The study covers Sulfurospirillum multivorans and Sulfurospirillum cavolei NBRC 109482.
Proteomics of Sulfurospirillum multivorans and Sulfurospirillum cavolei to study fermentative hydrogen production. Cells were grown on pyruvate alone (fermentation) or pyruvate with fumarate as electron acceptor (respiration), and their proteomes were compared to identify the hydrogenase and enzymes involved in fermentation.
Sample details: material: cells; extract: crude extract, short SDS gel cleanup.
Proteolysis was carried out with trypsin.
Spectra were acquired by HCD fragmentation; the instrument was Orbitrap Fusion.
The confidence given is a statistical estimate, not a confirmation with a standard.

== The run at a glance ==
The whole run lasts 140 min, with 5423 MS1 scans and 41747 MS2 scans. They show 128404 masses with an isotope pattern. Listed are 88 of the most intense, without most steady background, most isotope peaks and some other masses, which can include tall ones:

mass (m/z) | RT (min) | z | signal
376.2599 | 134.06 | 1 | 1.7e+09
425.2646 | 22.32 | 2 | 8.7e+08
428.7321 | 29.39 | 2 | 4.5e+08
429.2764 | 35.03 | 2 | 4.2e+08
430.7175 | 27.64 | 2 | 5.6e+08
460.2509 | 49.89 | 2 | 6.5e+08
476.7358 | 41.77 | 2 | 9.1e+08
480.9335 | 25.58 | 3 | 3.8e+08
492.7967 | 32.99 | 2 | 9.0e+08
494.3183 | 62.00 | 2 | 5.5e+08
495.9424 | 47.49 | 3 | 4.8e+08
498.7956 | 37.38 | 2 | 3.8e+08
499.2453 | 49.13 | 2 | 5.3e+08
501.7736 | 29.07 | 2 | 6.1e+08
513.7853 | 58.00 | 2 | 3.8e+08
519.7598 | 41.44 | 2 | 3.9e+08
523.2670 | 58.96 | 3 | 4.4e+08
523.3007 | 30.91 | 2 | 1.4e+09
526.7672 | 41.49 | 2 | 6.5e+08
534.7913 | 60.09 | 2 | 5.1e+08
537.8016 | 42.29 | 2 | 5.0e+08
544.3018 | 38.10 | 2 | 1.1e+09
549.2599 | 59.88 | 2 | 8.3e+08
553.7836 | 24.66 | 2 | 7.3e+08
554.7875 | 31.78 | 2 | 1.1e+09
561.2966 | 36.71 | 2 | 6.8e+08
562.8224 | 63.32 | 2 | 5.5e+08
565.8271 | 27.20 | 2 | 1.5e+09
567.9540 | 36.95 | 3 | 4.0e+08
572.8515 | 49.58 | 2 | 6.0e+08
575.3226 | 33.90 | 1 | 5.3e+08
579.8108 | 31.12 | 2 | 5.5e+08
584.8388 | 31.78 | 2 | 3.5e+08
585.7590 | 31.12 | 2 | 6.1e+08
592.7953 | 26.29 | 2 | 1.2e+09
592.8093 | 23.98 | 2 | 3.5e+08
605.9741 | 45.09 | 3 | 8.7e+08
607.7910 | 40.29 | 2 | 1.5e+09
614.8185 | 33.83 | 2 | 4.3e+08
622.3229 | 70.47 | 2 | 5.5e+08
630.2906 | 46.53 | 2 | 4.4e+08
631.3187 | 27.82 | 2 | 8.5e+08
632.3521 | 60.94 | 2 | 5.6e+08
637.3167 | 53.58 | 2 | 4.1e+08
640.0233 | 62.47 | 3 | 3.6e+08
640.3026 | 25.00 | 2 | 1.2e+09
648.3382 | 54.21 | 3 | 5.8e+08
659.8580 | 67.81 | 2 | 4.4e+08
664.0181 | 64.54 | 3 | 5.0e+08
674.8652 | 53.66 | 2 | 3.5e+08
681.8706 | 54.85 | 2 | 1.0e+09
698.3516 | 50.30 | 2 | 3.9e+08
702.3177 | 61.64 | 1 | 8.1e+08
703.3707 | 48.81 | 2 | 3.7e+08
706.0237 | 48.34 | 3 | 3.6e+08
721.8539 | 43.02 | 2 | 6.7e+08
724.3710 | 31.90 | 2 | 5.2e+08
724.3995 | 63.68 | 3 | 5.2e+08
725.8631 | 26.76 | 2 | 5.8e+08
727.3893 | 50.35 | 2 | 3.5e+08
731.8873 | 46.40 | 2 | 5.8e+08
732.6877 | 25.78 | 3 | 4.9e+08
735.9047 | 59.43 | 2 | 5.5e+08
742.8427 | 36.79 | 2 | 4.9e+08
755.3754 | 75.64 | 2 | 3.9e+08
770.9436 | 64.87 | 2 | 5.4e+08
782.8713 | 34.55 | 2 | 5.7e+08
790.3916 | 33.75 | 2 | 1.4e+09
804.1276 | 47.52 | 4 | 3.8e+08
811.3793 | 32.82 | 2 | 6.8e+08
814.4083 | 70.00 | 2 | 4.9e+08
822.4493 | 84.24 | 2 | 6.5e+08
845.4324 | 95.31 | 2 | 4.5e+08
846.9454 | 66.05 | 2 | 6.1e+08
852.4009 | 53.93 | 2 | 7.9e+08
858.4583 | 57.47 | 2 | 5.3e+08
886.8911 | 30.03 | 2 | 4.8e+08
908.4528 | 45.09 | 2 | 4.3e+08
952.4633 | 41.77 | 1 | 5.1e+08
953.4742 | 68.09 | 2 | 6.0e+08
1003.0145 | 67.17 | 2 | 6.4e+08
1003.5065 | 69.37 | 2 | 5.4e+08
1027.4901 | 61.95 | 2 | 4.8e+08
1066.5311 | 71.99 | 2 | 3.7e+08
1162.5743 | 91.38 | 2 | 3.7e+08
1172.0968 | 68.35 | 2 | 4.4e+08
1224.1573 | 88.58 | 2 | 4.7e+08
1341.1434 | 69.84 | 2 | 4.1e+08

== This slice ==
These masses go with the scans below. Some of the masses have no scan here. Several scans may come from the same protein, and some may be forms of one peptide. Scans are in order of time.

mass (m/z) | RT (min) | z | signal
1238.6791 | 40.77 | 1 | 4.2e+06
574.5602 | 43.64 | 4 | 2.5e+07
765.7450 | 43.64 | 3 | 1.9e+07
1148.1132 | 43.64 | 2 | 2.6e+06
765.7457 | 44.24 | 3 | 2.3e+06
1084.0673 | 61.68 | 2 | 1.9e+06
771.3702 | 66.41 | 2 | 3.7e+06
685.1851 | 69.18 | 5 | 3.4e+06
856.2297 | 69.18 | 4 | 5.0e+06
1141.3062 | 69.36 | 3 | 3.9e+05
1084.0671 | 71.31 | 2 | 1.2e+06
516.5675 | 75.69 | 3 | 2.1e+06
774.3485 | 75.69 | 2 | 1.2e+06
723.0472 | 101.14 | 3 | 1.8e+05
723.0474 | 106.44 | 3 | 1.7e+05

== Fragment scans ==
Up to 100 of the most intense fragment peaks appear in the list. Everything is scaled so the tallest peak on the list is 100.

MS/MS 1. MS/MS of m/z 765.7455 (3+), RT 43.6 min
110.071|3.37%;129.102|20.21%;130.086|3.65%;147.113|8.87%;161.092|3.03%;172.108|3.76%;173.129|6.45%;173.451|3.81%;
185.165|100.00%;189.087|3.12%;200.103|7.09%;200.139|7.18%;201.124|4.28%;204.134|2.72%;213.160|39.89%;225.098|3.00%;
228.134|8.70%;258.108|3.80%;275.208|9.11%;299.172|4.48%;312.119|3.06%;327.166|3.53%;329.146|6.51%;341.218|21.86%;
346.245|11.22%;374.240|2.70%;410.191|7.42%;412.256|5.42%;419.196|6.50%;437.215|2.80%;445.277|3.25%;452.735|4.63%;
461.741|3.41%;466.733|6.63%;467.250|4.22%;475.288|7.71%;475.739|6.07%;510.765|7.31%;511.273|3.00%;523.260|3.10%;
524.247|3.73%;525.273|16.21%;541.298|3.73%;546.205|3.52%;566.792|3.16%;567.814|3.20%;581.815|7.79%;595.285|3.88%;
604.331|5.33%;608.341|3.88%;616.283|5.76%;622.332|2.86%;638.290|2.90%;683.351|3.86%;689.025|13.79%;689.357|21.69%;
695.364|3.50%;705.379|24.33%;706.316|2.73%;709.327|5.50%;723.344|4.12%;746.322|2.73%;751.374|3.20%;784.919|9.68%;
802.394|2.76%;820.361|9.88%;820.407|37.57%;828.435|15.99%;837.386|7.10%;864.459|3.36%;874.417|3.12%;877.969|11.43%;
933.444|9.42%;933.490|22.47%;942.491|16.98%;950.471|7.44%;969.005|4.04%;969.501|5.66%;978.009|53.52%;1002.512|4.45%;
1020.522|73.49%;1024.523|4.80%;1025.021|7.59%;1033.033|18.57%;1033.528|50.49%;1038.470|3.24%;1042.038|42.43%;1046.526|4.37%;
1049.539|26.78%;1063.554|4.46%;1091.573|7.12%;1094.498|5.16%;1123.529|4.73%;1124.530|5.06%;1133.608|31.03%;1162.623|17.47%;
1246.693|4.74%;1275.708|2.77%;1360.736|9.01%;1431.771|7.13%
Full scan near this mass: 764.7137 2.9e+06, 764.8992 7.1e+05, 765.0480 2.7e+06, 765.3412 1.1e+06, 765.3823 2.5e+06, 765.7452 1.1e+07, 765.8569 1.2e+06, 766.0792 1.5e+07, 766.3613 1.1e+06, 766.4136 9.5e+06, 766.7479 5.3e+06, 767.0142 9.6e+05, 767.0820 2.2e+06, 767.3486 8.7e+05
Peptide: LVQAEVSHANILSIDTEEAKK [99%]
Annotated peaks: 110.071 = imm(H), 129.102 = y1-H2O, 130.086 = y1-NH3, 147.113 = y1, 172.108 = int. QA-CO, 173.129 = int. LS-CO, 185.165 = a2, 200.103 = int. QA, 200.139 = int. AK, 201.124 = int. LS, 213.160 = b2, 225.098 = int. SH, 228.134 = int. VQ, 275.208 = y2, 299.172 = int. VQA, 329.146 = int. QAE, 341.218 = b3, 346.245 = y3, 412.256 = b4, 467.250 = y8²⁺, 475.288 = y4, 510.765 = y9²⁺, 525.273 = b10²⁺, 541.298 = b5, 581.815 = b11²⁺, 604.331 = y5, 705.379 = y6, 784.919 = y14²⁺, 802.394 = y7-H2O, 820.407 = y7, 828.435 = y15²⁺, 864.459 = b8, 877.969 = y16²⁺, 933.490 = y8, 942.491 = y17²⁺, 969.005 = y18-H2O²⁺, 969.501 = y18-NH3²⁺, 978.009 = y18²⁺, 1002.512 = y9-H2O, 1020.522 = y9, 1033.033 = y19-H2O²⁺, 1033.528 = y19-NH3²⁺, 1042.038 = y19²⁺, 1049.539 = b10, 1091.573 = y20²⁺, 1133.608 = y10, 1162.623 = b11, 1246.693 = y11, 1275.708 = b12, 1360.736 = y12, 1431.771 = y13

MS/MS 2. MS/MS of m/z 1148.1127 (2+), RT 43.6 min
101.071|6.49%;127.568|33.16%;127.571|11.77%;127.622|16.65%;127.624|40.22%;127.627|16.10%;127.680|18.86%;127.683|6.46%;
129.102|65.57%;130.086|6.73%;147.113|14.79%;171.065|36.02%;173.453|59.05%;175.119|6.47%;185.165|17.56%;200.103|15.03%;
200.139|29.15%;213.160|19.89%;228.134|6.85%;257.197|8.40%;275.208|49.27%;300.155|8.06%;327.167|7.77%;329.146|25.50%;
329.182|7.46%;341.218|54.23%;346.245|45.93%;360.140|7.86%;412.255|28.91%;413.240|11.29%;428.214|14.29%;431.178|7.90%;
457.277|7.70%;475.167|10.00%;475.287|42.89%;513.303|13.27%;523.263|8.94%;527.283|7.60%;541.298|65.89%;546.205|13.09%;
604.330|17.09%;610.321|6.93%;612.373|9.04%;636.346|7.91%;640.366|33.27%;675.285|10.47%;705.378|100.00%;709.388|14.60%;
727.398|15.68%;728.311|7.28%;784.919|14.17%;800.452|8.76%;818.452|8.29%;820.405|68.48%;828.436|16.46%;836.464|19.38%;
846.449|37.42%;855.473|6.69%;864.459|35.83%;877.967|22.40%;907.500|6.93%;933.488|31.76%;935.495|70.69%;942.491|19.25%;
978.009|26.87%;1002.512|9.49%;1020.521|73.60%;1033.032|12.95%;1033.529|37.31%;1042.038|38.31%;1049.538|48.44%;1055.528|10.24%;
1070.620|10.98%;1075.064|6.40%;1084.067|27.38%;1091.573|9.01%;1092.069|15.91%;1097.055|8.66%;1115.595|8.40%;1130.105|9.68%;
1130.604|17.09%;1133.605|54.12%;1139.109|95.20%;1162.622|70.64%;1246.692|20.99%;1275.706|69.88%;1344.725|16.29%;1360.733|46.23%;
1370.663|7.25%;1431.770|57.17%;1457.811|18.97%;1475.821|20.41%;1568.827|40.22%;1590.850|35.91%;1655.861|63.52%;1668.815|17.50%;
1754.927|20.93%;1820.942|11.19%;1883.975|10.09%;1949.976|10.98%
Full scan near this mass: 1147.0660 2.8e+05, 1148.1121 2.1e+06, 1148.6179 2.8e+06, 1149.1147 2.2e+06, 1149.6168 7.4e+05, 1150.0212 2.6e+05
Same neutral mass as scan 1, in a different charge state and at about the same time. Shared peaks include scan 1's y13, y14²⁺, y15²⁺, y16²⁺, y17²⁺, y18²⁺, y19²⁺ and y20²⁺.
Peptide: LVQAEVSHANILSIDTEEAKK [99%]
Annotated peaks: 101.071 = imm(Q), 129.102 = y1-H2O, 130.086 = y1-NH3, 147.113 = y1, 185.165 = a2, 200.103 = int. QA, 200.139 = int. AK, 213.160 = b2, 228.134 = int. VQ, 257.197 = y2-H2O, 275.208 = y2, 300.155 = int. AEV, 329.146 = int. QAE, 329.182 = int. EAK, 341.218 = b3, 346.245 = y3, 360.140 = int. TEE, 412.255 = b4, 428.214 = int. VQAE, 431.178 = int. TEEA, 457.277 = y4-H2O, 475.167 = int. DTEE, 475.287 = y4, 513.303 = a5, 541.298 = b5, 604.330 = y5, 612.373 = a6, 640.366 = b6, 705.378 = y6, 709.388 = b7-H2O, 727.398 = b7, 784.919 = y14²⁺, 820.405 = y7, 828.436 = y15²⁺, 836.464 = a8, 846.449 = b16²⁺, 864.459 = b8, 877.967 = y16²⁺, 907.500 = a9, 933.488 = y8, 935.495 = b9, 942.491 = y17²⁺, 978.009 = y18²⁺, 1002.512 = y9-H2O, 1020.521 = y9, 1033.032 = y19-H2O²⁺, 1033.529 = y19-NH3²⁺, 1042.038 = y19²⁺, 1049.538 = b10, 1075.064 = b20²⁺, 1091.573 = y20²⁺, 1092.069 = y20²⁺ isotope, 1115.595 = y10-H2O, 1133.605 = y10, 1139.109 = prec-H2O²⁺, 1162.622 = b11, 1246.692 = y11, 1275.706 = b12, 1344.725 = b13-H2O, 1360.733 = y12, 1431.770 = y13, 1457.811 = b14-H2O, 1475.821 = b14, 1568.827 = y14, 1590.850 = b15, 1655.861 = y15, 1754.927 = y16, 1820.942 = b17, 1883.975 = y17, 1949.976 = b18

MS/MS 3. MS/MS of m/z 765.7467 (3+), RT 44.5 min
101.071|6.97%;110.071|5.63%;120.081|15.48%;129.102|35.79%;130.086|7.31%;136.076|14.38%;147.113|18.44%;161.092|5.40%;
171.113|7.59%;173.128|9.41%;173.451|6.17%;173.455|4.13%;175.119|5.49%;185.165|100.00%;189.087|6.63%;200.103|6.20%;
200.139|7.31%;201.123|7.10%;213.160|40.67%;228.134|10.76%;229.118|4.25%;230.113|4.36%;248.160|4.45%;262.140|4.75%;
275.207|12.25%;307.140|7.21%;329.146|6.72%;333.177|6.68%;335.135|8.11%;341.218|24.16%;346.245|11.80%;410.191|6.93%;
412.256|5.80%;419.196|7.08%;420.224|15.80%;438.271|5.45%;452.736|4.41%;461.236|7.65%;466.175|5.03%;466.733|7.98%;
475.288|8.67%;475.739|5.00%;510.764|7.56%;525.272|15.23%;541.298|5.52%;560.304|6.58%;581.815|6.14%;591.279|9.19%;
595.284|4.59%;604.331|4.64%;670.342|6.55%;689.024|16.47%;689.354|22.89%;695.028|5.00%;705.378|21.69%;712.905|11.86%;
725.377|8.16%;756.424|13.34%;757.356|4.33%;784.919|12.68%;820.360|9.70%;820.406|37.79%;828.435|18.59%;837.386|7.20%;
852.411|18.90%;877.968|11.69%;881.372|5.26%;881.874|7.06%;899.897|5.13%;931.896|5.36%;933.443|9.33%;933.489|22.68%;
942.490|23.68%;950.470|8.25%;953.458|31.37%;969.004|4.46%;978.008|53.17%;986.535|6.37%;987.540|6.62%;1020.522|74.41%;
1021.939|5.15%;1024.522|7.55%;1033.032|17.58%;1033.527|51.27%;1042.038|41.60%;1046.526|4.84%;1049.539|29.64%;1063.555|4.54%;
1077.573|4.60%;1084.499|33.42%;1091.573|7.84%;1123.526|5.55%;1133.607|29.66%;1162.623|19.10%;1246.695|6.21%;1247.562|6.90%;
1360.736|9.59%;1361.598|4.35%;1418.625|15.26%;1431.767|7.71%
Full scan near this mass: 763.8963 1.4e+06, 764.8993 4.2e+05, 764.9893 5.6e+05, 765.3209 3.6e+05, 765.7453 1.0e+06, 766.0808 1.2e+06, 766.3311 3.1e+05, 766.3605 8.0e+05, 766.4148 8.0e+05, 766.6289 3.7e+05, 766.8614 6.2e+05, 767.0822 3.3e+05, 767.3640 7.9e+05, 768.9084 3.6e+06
The same precursor as scan 1. Recurring here: scan 1's y13, y14²⁺, y15²⁺, y16²⁺, y17²⁺, y18²⁺, y19²⁺ and y20²⁺.
Peptide: LVQAEVSHANILSIDTEEAKK [99%]
Annotated peaks: 101.071 = imm(Q), 110.071 = imm(H), 129.102 = y1-H2O, 130.086 = y1-NH3, 147.113 = y1, 173.128 = int. LS-CO, 185.165 = a2, 200.103 = int. QA, 200.139 = int. AK, 201.123 = int. LS, 213.160 = b2, 229.118 = int. EV, 275.207 = y2, 329.146 = int. QAE, 341.218 = b3, 346.245 = y3, 412.256 = b4, 475.288 = y4, 510.764 = y9²⁺, 525.272 = b10²⁺, 541.298 = b5, 581.815 = b11²⁺, 604.331 = y5, 695.028 = y19³⁺, 705.378 = y6, 784.919 = y14²⁺, 820.406 = y7, 828.435 = y15²⁺, 877.968 = y16²⁺, 933.489 = y8, 942.490 = y17²⁺, 969.004 = y18-H2O²⁺, 978.008 = y18²⁺, 1020.522 = y9, 1033.032 = y19-H2O²⁺, 1033.527 = y19-NH3²⁺, 1042.038 = y19²⁺, 1049.539 = b10, 1091.573 = y20²⁺, 1133.607 = y10, 1162.623 = b11, 1246.695 = y11, 1360.736 = y12, 1431.767 = y13
Another precursor seems to contribute: IGGGYMTYEVQADK, 2+, precursor 766.36. Ions: 171.113 = b2, 228.134 = b3, 262.140 = y2, 333.177 = y3, 461.236 = y4, 560.304 = y5, 852.411 = y7, 953.458 = y8, 1084.499 = y9, 1247.562 = y10, 1361.598 = y12, 1418.625 = y13

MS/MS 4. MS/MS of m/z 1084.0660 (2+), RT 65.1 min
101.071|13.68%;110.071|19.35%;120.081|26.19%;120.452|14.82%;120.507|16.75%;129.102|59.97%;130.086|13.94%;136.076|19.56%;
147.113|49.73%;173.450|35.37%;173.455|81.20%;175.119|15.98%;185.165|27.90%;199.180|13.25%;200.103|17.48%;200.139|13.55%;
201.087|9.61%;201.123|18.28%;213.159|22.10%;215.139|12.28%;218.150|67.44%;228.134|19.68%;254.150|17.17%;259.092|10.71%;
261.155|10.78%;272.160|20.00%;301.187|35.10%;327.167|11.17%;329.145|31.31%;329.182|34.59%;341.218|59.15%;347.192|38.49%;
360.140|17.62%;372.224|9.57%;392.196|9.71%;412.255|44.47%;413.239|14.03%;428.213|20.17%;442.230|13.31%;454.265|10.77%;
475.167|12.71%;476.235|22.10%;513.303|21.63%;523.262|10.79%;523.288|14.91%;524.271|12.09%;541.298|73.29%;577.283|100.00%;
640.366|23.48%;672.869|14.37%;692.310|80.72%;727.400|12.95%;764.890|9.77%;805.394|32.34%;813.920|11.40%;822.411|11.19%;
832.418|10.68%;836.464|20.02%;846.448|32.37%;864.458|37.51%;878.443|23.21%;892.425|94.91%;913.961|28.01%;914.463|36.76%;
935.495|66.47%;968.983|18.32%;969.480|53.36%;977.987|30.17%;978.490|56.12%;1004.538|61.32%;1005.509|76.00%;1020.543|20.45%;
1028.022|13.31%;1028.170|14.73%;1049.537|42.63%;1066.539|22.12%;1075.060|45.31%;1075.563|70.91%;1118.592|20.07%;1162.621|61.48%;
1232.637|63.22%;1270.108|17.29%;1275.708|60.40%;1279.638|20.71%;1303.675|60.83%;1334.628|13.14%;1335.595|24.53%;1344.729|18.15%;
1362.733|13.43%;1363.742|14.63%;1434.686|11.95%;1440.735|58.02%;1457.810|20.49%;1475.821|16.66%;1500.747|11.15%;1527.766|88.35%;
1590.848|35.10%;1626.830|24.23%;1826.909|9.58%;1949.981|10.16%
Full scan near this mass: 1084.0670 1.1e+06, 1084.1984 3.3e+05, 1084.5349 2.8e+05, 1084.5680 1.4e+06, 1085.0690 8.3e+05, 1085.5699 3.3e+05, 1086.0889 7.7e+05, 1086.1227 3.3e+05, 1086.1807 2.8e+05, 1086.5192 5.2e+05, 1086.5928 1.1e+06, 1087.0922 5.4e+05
Against scan 2, the neutral mass is about 128.09 Da lighter. The peaks in common include scan 2's b10, b11, b12, b14, b15, b16²⁺, b18 and y1. Moved by the same mass: scan 2's y3 to 218.150 (y2 here), y4 to 347.192 (y3 here), y5 to 476.235 (y4 here), y6 to 577.283 (y5 here), y7 to 692.310 (y6 here).
Peptide: LVQAEVSHANILSIDTEEAK [99%]
Annotated peaks: 101.071 = imm(Q), 110.071 = imm(H), 129.102 = y1-H2O, 130.086 = y1-NH3, 147.113 = y1, 185.165 = a2, 200.103 = int. QA, 200.139 = y2-H2O, 201.087 = int. AE, 201.123 = y2-NH3, 213.159 = b2, 218.150 = y2, 228.134 = int. VQ, 259.092 = int. EE, 329.145 = int. QAE, 329.182 = y3-H2O, 341.218 = b3, 347.192 = y3, 360.140 = int. TEE, 412.255 = b4, 428.213 = int. VQAE, 475.167 = int. DTEE, 476.235 = y4, 513.303 = a5, 523.288 = b5-H2O, 524.271 = b5-NH3, 541.298 = b5, 577.283 = y5, 640.366 = b6, 672.869 = b13-H2O²⁺, 692.310 = y6, 727.400 = b7, 805.394 = y7, 813.920 = y15²⁺, 836.464 = a8, 846.448 = b16²⁺, 864.458 = b8, 878.443 = y16²⁺, 892.425 = y8, 913.961 = y17²⁺, 914.463 = y17²⁺ isotope, 935.495 = b9, 968.983 = y18-H2O²⁺, 969.480 = y18-NH3²⁺, 977.987 = y18²⁺, 978.490 = y18²⁺ isotope, 1005.509 = y9, 1049.537 = b10, 1075.060 = prec-H2O²⁺, 1075.563 = prec-H2O²⁺ isotope, 1118.592 = y10, 1162.621 = b11, 1232.637 = y11, 1275.708 = b12, 1303.675 = y12, 1344.729 = b13-H2O, 1362.733 = b13, 1363.742 = b13 isotope, 1440.735 = y13, 1457.810 = b14-H2O, 1475.821 = b14, 1527.766 = y14, 1590.848 = b15, 1626.830 = y15, 1826.909 = y17, 1949.981 = b18

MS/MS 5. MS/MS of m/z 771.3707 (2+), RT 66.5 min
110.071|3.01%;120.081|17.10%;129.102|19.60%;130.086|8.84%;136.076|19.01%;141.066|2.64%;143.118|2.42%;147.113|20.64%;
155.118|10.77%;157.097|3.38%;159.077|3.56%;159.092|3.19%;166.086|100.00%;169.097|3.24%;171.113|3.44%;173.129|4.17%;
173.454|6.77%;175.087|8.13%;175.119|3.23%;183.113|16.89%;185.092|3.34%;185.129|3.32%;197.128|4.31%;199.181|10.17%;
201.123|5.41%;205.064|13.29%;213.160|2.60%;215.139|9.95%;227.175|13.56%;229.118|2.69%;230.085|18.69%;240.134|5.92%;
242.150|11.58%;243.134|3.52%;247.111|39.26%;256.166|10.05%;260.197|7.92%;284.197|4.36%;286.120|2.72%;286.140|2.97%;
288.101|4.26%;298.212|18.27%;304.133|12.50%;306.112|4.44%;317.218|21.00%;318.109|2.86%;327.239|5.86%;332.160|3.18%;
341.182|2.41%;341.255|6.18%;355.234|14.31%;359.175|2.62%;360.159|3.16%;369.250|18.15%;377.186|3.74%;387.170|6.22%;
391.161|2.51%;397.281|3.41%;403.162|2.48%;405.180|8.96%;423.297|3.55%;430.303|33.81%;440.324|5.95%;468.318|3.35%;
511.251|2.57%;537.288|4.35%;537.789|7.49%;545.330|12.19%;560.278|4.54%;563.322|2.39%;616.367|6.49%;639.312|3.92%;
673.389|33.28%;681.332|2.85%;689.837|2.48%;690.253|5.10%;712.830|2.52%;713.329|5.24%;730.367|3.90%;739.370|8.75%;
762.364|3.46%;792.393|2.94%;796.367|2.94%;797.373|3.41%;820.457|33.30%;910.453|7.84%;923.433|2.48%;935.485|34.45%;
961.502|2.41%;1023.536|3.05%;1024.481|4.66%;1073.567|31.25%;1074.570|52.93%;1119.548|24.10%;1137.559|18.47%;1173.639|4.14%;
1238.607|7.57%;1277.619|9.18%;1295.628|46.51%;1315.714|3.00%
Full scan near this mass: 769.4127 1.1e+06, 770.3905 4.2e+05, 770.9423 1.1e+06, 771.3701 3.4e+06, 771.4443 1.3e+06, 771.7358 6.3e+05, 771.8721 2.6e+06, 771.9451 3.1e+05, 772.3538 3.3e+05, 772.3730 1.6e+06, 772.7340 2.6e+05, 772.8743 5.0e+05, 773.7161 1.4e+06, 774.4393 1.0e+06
Peptide: VM(+15.99)GTW(+15.99)DFGADLGLK [90%]
Annotated peaks: 120.081 = imm(F), 129.102 = y1-H2O, 130.086 = y1-NH3, 141.066 = int. GT-H2O, 143.118 = int. LG-CO, 147.113 = y1, 159.077 = int. GT, 159.092 = imm(W), 171.113 = int. LG, 183.113 = b2-CH4SO, 201.123 = int. DL-CO, 205.064 = int. M(+15.99)G, 229.118 = int. DL, 240.134 = b3-CH4SO, 247.111 = b2, 260.197 = y2, 284.197 = int. LGL, 286.120 = b3-H2O, 286.140 = int. DLG, 288.101 = int. M(+15.99)GT-H2O, 304.133 = b3, 306.112 = int. M(+15.99)GT, 317.218 = y3, 318.109 = int. W(+15.99)D, 341.182 = b4-CH4SO, 377.186 = a4, 387.170 = b4-H2O, 391.161 = int. DFGA, 405.180 = b4, 430.303 = y4, 545.330 = y5, 560.278 = y10-H2O²⁺, 616.367 = y6, 639.312 = y12-H2O²⁺, 673.389 = y7, 712.830 = y13-H2O²⁺, 739.370 = prec-CH4SO²⁺, 762.364 = prec-H2O²⁺, 820.457 = y8, 935.485 = y9, 1119.548 = y10-H2O, 1137.559 = y10, 1238.607 = y11, 1277.619 = y12-H2O, 1295.628 = y12

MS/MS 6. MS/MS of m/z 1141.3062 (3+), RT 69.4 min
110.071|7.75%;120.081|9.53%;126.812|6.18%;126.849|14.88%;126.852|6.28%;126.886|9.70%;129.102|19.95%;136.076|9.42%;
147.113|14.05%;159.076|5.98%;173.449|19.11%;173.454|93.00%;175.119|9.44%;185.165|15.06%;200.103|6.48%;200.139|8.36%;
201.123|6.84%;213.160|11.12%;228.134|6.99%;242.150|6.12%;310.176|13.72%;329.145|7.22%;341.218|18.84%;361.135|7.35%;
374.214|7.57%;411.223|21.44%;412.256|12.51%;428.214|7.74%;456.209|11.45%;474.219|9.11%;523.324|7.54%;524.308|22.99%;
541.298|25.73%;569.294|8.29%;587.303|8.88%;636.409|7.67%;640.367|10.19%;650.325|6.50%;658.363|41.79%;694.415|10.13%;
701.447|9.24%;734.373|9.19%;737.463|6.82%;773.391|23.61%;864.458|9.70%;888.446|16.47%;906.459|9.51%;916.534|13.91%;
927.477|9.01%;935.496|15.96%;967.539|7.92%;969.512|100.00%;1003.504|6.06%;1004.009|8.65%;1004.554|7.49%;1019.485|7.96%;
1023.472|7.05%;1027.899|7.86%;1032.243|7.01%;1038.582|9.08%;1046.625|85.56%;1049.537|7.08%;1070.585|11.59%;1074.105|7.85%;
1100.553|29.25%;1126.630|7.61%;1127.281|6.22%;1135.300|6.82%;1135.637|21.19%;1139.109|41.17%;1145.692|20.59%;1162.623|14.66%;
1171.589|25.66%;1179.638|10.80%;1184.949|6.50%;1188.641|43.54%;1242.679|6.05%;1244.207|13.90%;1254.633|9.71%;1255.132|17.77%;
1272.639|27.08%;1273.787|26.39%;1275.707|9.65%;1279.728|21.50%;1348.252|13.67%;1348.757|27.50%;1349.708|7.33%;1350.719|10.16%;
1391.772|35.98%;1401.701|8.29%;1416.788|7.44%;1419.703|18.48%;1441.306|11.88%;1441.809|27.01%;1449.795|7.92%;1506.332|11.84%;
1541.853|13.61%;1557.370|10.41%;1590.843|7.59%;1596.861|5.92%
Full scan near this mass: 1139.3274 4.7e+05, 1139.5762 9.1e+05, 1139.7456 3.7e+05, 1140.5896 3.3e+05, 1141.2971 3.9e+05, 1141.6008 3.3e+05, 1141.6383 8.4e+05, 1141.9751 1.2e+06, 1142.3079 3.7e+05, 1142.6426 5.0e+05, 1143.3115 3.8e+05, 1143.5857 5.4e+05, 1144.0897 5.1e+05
Relative to scan 3, this peptide measures about 1126.68 Da heavier. Shared peaks include scan 3's b2, b3, b4, b5, b10, b11 and y1. Moved by the same mass, divided by the ion's charge: scan 3's y9²⁺ to 1074.105 (y20²⁺ here), y14²⁺ to 1348.252 (y25²⁺ here), y15²⁺ to 1391.772 (y26²⁺ here), y16²⁺ to 1441.306 (y27²⁺ here), y19³⁺ to 1070.585 (y30³⁺ here).
Peptide: LVQAEVSHANILSIDTEEAKKVPGVVAVLTYK [99%]
Annotated peaks: 110.071 = imm(H), 129.102 = y1-H2O, 136.076 = imm(Y), 147.113 = y1, 185.165 = a2, 200.103 = int. QA, 200.139 = int. AK, 201.123 = int. LS, 213.160 = b2, 228.134 = int. VQ, 310.176 = y2, 329.145 = int. QAE, 341.218 = b3, 411.223 = y3, 412.256 = b4, 428.214 = int. VQAE, 523.324 = int. PGVVAV, 524.308 = y4, 541.298 = b5, 640.367 = b6, 694.415 = y6, 701.447 = y13²⁺, 864.458 = b8, 916.534 = y17²⁺, 935.496 = b9, 1027.899 = y29³⁺, 1046.625 = y10, 1049.537 = b10, 1070.585 = y30³⁺, 1074.105 = y20²⁺, 1135.300 = prec-H2O³⁺, 1135.637 = prec-NH3³⁺, 1139.109 = b21²⁺, 1145.692 = y11, 1162.623 = b11, 1179.638 = b22-H2O²⁺, 1188.641 = b22²⁺, 1244.207 = y23²⁺, 1273.787 = y12, 1275.707 = b12, 1279.728 = y24²⁺, 1348.252 = y25²⁺, 1348.757 = y25²⁺ isotope, 1391.772 = y26²⁺, 1441.306 = y27²⁺, 1441.809 = y27²⁺ isotope, 1449.795 = b28²⁺, 1506.332 = b29²⁺, 1590.843 = b15, 1596.861 = y30-NH3²⁺

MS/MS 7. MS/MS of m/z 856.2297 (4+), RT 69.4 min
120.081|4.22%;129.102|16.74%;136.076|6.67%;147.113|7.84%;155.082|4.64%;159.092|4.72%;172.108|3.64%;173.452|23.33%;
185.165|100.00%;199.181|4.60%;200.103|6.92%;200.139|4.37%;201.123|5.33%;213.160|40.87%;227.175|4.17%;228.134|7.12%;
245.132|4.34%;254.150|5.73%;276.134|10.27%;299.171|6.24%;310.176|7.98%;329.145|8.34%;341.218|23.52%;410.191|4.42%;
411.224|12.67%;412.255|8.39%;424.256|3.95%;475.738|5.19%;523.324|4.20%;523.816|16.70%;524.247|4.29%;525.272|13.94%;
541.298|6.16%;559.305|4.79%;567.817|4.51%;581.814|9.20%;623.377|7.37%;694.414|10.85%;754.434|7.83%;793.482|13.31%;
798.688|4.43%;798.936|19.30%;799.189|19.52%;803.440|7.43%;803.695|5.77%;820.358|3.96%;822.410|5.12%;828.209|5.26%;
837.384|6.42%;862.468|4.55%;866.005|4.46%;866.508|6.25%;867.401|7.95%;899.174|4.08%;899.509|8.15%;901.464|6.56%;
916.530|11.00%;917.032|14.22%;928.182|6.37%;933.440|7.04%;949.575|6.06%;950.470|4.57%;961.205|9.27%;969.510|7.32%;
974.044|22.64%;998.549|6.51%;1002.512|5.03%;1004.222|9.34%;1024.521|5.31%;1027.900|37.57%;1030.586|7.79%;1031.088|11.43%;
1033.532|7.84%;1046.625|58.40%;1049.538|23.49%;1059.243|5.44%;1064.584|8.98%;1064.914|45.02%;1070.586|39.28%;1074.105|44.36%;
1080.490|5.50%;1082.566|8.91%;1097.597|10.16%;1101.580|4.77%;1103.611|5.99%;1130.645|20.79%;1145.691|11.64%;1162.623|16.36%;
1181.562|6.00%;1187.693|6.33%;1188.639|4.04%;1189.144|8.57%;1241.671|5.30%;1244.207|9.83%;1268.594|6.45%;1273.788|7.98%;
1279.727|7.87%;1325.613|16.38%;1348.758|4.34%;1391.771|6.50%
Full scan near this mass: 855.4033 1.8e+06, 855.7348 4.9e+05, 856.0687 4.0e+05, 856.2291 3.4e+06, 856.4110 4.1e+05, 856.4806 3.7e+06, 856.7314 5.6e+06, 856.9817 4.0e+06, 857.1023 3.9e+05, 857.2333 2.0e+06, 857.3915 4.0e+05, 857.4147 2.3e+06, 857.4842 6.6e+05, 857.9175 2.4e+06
The same neutral mass as scan 6, in a different charge state and at about the same time. The peaks in common include scan 6's y12, y17²⁺, y20²⁺, y23²⁺, y24²⁺, y26²⁺, y29³⁺ and y30³⁺.
Peptide: LVQAEVSHANILSIDTEEAKKVPGVVAVLTYK [99%]
Annotated peaks: 129.102 = y1-H2O, 136.076 = imm(Y), 147.113 = y1, 155.082 = int. PG, 172.108 = int. QA-CO, 185.165 = a2, 199.181 = int. IL-CO, 200.103 = int. QA, 200.139 = int. AK, 201.123 = int. LS, 213.160 = b2, 227.175 = int. IL, 228.134 = int. VQ, 254.150 = int. VPG, 299.171 = int. VQA, 310.176 = y2, 329.145 = int. QAE, 341.218 = b3, 411.224 = y3, 412.255 = b4, 424.256 = int. PGVVA, 523.324 = int. PGVVAV, 523.816 = y10²⁺, 525.272 = b10²⁺, 541.298 = b5, 581.814 = b11²⁺, 623.377 = y5, 694.414 = y6, 793.482 = y7, 866.005 = y16²⁺, 866.508 = y16²⁺ isotope, 899.174 = y25³⁺, 899.509 = y25³⁺ isotope, 916.530 = y17²⁺, 917.032 = y17²⁺ isotope, 928.182 = y26³⁺, 949.575 = y9, 961.205 = y27³⁺, 974.044 = y18²⁺, 1004.222 = y28³⁺, 1027.900 = y29³⁺, 1030.586 = y19²⁺, 1031.088 = y19²⁺ isotope, 1046.625 = y10, 1049.538 = b10, 1070.586 = y30³⁺, 1074.105 = y20²⁺, 1103.611 = y31³⁺, 1130.645 = y21²⁺, 1145.691 = y11, 1162.623 = b11, 1188.639 = b22²⁺, 1189.144 = b22²⁺ isotope, 1244.207 = y23²⁺, 1273.788 = y12, 1279.727 = y24²⁺, 1391.771 = y26²⁺

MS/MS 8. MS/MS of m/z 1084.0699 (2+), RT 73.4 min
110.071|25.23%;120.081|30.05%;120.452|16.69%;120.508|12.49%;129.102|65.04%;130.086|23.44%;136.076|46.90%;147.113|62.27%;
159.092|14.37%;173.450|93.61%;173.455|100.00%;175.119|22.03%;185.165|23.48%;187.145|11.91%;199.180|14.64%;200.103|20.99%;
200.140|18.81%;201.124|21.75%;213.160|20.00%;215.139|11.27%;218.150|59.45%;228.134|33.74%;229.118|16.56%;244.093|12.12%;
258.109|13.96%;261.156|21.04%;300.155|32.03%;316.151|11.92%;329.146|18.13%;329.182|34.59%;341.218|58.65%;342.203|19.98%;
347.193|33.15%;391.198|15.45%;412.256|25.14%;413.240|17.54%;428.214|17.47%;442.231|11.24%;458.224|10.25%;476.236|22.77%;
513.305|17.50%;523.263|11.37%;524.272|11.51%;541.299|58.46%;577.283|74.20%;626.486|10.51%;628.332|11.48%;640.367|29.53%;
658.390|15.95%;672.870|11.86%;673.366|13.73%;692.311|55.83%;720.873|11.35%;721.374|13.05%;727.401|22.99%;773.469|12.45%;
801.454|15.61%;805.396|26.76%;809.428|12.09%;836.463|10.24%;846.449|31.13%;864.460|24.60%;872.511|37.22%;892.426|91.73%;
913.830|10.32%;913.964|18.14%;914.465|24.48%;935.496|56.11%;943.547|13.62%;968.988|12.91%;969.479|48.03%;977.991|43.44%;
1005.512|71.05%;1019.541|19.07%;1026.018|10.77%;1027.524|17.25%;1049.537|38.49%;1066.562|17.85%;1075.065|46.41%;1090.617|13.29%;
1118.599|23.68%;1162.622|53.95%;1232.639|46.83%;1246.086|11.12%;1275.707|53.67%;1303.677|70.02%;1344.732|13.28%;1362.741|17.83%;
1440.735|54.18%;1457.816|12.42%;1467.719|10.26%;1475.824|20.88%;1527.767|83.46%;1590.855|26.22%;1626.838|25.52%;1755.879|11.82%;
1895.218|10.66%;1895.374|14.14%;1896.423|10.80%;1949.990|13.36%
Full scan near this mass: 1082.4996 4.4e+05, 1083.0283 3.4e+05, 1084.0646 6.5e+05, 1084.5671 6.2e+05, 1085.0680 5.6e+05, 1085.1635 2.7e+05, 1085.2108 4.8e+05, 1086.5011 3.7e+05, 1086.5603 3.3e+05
The same precursor as scan 4, but 8 min later. Recurring here: scan 4's y10, y11, y12, y13, y14, y15, y17²⁺ and y18²⁺.
Peptide: LVQAEVSHANILSIDTEEAK [99%]
Annotated peaks: 110.071 = imm(H), 129.102 = y1-H2O, 130.086 = y1-NH3, 147.113 = y1, 185.165 = a2, 200.103 = int. QA, 200.140 = y2-H2O, 201.124 = y2-NH3, 213.160 = b2, 218.150 = y2, 228.134 = int. VQ, 229.118 = int. EV, 316.151 = int. EVS, 329.146 = int. QAE, 329.182 = y3-H2O, 341.218 = b3, 347.193 = y3, 412.256 = b4, 428.214 = int. VQAE, 458.224 = y4-H2O, 476.236 = y4, 513.305 = a5, 524.272 = b5-NH3, 541.299 = b5, 577.283 = y5, 640.367 = b6, 672.870 = b13-H2O²⁺, 673.366 = b13-NH3²⁺, 692.311 = y6, 720.873 = y13²⁺, 721.374 = y13²⁺ isotope, 727.401 = b7, 805.396 = y7, 836.463 = a8, 846.449 = b16²⁺, 864.460 = b8, 892.426 = y8, 913.964 = y17²⁺, 914.465 = y17²⁺ isotope, 935.496 = b9, 968.988 = y18-H2O²⁺, 969.479 = y18-NH3²⁺, 977.991 = y18²⁺, 1005.512 = y9, 1027.524 = y19²⁺, 1049.537 = b10, 1075.065 = prec-H2O²⁺, 1118.599 = y10, 1162.622 = b11, 1232.639 = y11, 1275.707 = b12, 1303.677 = y12, 1344.732 = b13-H2O, 1362.741 = b13, 1440.735 = y13, 1457.816 = b14-H2O, 1475.824 = b14, 1527.767 = y14, 1590.855 = b15, 1626.838 = y15, 1755.879 = y16, 1949.990 = b18
Another precursor seems to contribute: IGEILC(+57.02)M(+15.99)NEAFPESISLVK, 2+, precursor 1083.54. Ions: 300.155 = b3, 413.240 = b4, 872.511 = y8, 1090.617 = y10

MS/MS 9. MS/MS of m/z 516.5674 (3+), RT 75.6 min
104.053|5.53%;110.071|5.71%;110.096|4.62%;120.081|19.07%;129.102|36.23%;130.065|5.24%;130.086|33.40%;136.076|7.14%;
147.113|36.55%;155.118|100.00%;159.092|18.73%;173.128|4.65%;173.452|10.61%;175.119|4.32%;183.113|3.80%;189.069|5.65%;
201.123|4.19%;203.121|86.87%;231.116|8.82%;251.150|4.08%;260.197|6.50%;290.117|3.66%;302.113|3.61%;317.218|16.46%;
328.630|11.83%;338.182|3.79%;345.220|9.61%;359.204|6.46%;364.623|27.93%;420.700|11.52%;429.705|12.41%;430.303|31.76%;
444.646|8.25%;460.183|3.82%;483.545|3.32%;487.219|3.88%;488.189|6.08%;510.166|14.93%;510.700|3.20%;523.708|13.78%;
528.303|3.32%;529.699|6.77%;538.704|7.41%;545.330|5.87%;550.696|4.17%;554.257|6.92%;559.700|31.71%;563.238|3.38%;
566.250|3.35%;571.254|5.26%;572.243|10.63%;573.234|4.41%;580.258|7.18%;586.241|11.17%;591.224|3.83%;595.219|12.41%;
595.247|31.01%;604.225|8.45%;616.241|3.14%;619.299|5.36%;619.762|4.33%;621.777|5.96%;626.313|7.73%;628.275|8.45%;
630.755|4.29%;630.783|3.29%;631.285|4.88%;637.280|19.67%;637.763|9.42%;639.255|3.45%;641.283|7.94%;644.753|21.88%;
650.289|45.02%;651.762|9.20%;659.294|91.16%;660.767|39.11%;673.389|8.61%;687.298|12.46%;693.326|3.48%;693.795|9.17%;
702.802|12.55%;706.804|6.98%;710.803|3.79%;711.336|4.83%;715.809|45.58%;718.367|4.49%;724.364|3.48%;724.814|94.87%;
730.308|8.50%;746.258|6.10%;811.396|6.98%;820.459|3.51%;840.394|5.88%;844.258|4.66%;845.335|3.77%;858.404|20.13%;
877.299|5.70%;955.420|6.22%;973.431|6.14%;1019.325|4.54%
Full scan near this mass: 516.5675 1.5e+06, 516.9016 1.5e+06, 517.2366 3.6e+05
Compared with scan 5, the neutral mass is about 5.95 Da heavier. Recurring here: that scan's y1, y2, y3, y4, y5, y7 and y8.
Peptide: VMGTWDFGADLGLK with a calcium ion in place of two protons (+37.947 Da); the site is not settled [90%]
Annotated peaks: 104.053 = imm(M), 120.081 = imm(F), 129.102 = y1-H2O, 130.086 = y1-NH3, 147.113 = y1, 159.092 = imm(W), 189.069 = int. MG, 203.121 = a2, 231.116 = b2, 260.197 = y2, 290.117 = int. MGT, 317.218 = y3, 430.303 = y4, 483.545 = y13³⁺, 487.219 = y9²⁺, 528.303 = y5-NH3, 545.330 = y5, 571.254 = y10-H2O²⁺, 580.258 = y10²⁺, 621.777 = y11-H2O²⁺, 630.783 = y11²⁺, 631.285 = y11²⁺ isotope, 650.289 = y12-H2O²⁺, 659.294 = y12²⁺, 673.389 = y7, 715.809 = y13-H2O²⁺, 724.814 = y13²⁺, 820.459 = y8, 955.420 = y9-H2O, 973.431 = y9

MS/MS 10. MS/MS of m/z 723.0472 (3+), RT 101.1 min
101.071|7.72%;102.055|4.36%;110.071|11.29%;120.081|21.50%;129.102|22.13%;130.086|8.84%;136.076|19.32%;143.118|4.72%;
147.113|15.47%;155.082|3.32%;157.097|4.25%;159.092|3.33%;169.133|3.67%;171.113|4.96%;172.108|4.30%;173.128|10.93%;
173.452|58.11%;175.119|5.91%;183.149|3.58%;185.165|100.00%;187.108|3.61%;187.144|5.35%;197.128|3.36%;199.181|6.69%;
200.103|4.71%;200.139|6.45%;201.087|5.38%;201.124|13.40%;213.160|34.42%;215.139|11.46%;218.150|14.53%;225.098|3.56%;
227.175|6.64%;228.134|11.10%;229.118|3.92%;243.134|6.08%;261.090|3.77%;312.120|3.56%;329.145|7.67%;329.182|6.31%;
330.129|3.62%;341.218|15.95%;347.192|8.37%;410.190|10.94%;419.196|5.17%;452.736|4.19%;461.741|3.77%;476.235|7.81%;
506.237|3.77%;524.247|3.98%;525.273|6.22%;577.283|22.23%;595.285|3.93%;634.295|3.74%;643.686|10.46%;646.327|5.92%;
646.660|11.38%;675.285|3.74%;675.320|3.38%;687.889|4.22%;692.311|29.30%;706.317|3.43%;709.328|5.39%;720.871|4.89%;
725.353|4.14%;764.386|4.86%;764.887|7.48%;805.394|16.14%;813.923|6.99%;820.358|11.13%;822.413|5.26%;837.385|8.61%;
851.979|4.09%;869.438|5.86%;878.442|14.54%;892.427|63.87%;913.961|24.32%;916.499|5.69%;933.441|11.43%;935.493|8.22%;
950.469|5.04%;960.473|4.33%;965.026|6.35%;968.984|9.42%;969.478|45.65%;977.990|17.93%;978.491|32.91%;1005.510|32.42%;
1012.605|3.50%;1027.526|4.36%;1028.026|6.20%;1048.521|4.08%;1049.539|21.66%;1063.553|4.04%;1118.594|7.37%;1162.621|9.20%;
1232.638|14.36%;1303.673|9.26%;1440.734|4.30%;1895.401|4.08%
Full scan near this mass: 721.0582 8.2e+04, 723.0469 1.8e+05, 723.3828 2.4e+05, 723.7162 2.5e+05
The same neutral mass as scan 4, in a different charge state, but 36 min later. The peaks in common include scan 4's y10, y11, y12, y13, y15²⁺, y16²⁺, y17²⁺ and y18²⁺.
Peptide: LVQAEVSHANILSIDTEEAK [99%]
Annotated peaks: 101.071 = imm(Q), 102.055 = imm(E), 110.071 = imm(H), 129.102 = y1-H2O, 130.086 = y1-NH3, 147.113 = y1, 172.108 = int. QA-CO, 185.165 = a2, 187.108 = int. VS, 199.181 = int. IL-CO, 200.103 = int. QA, 200.139 = y2-H2O, 201.087 = int. AE, 201.124 = y2-NH3, 213.160 = b2, 218.150 = y2, 225.098 = int. SH, 227.175 = int. IL, 228.134 = int. VQ, 229.118 = int. EV, 312.120 = int. EEA-H2O, 329.145 = int. QAE, 329.182 = y3-H2O, 330.129 = int. EEA, 341.218 = b3, 347.192 = y3, 476.235 = y4, 525.273 = b10²⁺, 577.283 = y5, 675.285 = y6-NH3, 692.311 = y6, 720.871 = y13²⁺, 764.386 = y14²⁺, 764.887 = y14²⁺ isotope, 805.394 = y7, 813.923 = y15²⁺, 869.438 = y16-H2O²⁺, 878.442 = y16²⁺, 892.427 = y8, 913.961 = y17²⁺, 935.493 = b9, 968.984 = y18-H2O²⁺, 969.478 = y18-NH3²⁺, 977.990 = y18²⁺, 978.491 = y18²⁺ isotope, 1005.510 = y9, 1027.526 = y19²⁺, 1028.026 = y19²⁺ isotope, 1049.539 = b10, 1118.594 = y10, 1162.621 = b11, 1232.638 = y11, 1303.673 = y12, 1440.734 = y13

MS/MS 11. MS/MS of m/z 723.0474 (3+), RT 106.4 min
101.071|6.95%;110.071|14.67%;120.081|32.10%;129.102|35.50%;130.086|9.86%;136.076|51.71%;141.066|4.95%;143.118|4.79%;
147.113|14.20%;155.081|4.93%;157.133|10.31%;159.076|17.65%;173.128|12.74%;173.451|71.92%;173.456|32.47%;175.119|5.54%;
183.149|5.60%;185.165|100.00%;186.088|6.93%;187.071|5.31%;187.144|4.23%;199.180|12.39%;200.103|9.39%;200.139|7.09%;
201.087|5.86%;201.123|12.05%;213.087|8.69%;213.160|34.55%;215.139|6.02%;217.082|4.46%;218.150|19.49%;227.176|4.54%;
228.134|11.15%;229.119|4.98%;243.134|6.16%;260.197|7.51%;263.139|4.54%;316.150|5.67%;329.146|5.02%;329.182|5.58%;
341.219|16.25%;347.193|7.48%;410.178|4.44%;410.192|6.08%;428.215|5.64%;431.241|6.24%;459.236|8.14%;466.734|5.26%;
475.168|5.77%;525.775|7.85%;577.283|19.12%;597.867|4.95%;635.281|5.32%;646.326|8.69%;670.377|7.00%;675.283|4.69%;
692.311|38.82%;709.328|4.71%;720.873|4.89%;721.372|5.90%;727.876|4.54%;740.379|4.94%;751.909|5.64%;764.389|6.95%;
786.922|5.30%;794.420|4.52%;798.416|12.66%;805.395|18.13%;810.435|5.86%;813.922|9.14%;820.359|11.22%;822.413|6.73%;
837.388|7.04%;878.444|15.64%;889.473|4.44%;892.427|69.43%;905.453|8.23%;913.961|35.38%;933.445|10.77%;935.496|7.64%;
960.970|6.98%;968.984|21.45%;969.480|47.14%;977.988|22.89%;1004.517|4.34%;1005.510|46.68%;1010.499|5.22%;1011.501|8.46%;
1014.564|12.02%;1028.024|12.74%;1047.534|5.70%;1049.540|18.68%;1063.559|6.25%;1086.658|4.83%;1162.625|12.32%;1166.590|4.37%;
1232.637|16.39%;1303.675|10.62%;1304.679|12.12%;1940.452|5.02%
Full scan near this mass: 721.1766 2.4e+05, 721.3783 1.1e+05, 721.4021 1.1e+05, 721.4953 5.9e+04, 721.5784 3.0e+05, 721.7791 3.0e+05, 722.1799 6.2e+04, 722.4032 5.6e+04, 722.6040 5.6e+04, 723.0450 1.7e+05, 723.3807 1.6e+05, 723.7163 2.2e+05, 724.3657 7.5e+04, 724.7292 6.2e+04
The same precursor as scan 10, but 5 min later. Recurring here: scan 10's y11, y12, y13²⁺, y14²⁺, y15²⁺, y16²⁺, y17²⁺ and y18²⁺.
Peptide: LVQAEVSHANILSIDTEEAK [99%]
Annotated peaks: 101.071 = imm(Q), 110.071 = imm(H), 129.102 = y1-H2O, 130.086 = y1-NH3, 147.113 = y1, 185.165 = a2, 186.088 = int. AN, 199.180 = int. IL-CO, 200.103 = int. QA, 200.139 = y2-H2O, 201.087 = int. AE, 201.123 = y2-NH3, 213.160 = b2, 217.082 = int. DT, 218.150 = y2, 227.176 = int. IL, 228.134 = int. VQ, 229.119 = int. EV, 316.150 = int. EVS, 329.146 = int. QAE, 329.182 = y3-H2O, 341.219 = b3, 347.193 = y3, 410.178 = int. SHAN, 428.215 = int. VQAE, 475.168 = int. DTEE, 577.283 = y5, 675.283 = y6-NH3, 692.311 = y6, 720.873 = y13²⁺, 721.372 = y13²⁺ isotope, 764.389 = y14²⁺, 786.922 = b15-H2O²⁺, 805.395 = y7, 813.922 = y15²⁺, 878.444 = y16²⁺, 892.427 = y8, 905.453 = y17-NH3²⁺, 913.961 = y17²⁺, 935.496 = b9, 968.984 = y18-H2O²⁺, 969.480 = y18-NH3²⁺, 977.988 = y18²⁺, 1005.510 = y9, 1049.540 = b10, 1162.625 = b11, 1232.637 = y11, 1303.675 = y12, 1304.679 = y12 isotope

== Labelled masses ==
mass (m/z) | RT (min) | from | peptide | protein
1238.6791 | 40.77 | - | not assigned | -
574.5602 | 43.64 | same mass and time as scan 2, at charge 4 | LVQAEVSHANILSIDTEEAKK | Aldehyde oxidoreductase (A0AA86AMD8)
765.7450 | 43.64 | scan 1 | LVQAEVSHANILSIDTEEAKK | Aldehyde oxidoreductase (A0AA86AMD8)
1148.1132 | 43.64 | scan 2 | LVQAEVSHANILSIDTEEAKK | Aldehyde oxidoreductase (A0AA86AMD8)
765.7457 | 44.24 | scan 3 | LVQAEVSHANILSIDTEEAKK | Aldehyde oxidoreductase (A0AA86AMD8)
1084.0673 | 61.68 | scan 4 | LVQAEVSHANILSIDTEEAK | Aldehyde oxidoreductase (A0AA86AMD8)
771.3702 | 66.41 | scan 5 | VM(+15.99)GTW(+15.99)DFGADLGLK | Aldehyde oxidoreductase (A0AA86AMD8)
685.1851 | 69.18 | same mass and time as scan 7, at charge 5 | LVQAEVSHANILSIDTEEAKKVPGVVAVLTYK | Aldehyde oxidoreductase (A0AA86AMD8)
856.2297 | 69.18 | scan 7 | LVQAEVSHANILSIDTEEAKKVPGVVAVLTYK | Aldehyde oxidoreductase (A0AA86AMD8)
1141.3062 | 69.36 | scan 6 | LVQAEVSHANILSIDTEEAKKVPGVVAVLTYK | Aldehyde oxidoreductase (A0AA86AMD8)
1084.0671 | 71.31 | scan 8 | LVQAEVSHANILSIDTEEAK | Aldehyde oxidoreductase (A0AA86AMD8)
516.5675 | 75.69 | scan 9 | VMGTWDFGADLGLK + a calcium ion in place of two protons (+37.947 Da) (site open) | Aldehyde oxidoreductase (A0AA86AMD8)
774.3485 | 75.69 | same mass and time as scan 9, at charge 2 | VMGTWDFGADLGLK with a calcium ion in place of two protons (+37.947 Da) (unlocalised) | Aldehyde oxidoreductase (A0AA86AMD8)
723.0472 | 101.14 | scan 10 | LVQAEVSHANILSIDTEEAK | Aldehyde oxidoreductase (A0AA86AMD8)
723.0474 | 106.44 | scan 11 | LVQAEVSHANILSIDTEEAK | Aldehyde oxidoreductase (A0AA86AMD8)

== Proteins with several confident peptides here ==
- Scans 1, 2, 3, 4, 5, 6, 7, 8, 9, 10 and 11: 4 peptides of Aldehyde oxidoreductase (SMUL_2101, A0AA86AMD8). These scans cover residues 189-202 and 212-243 of its 906 residues.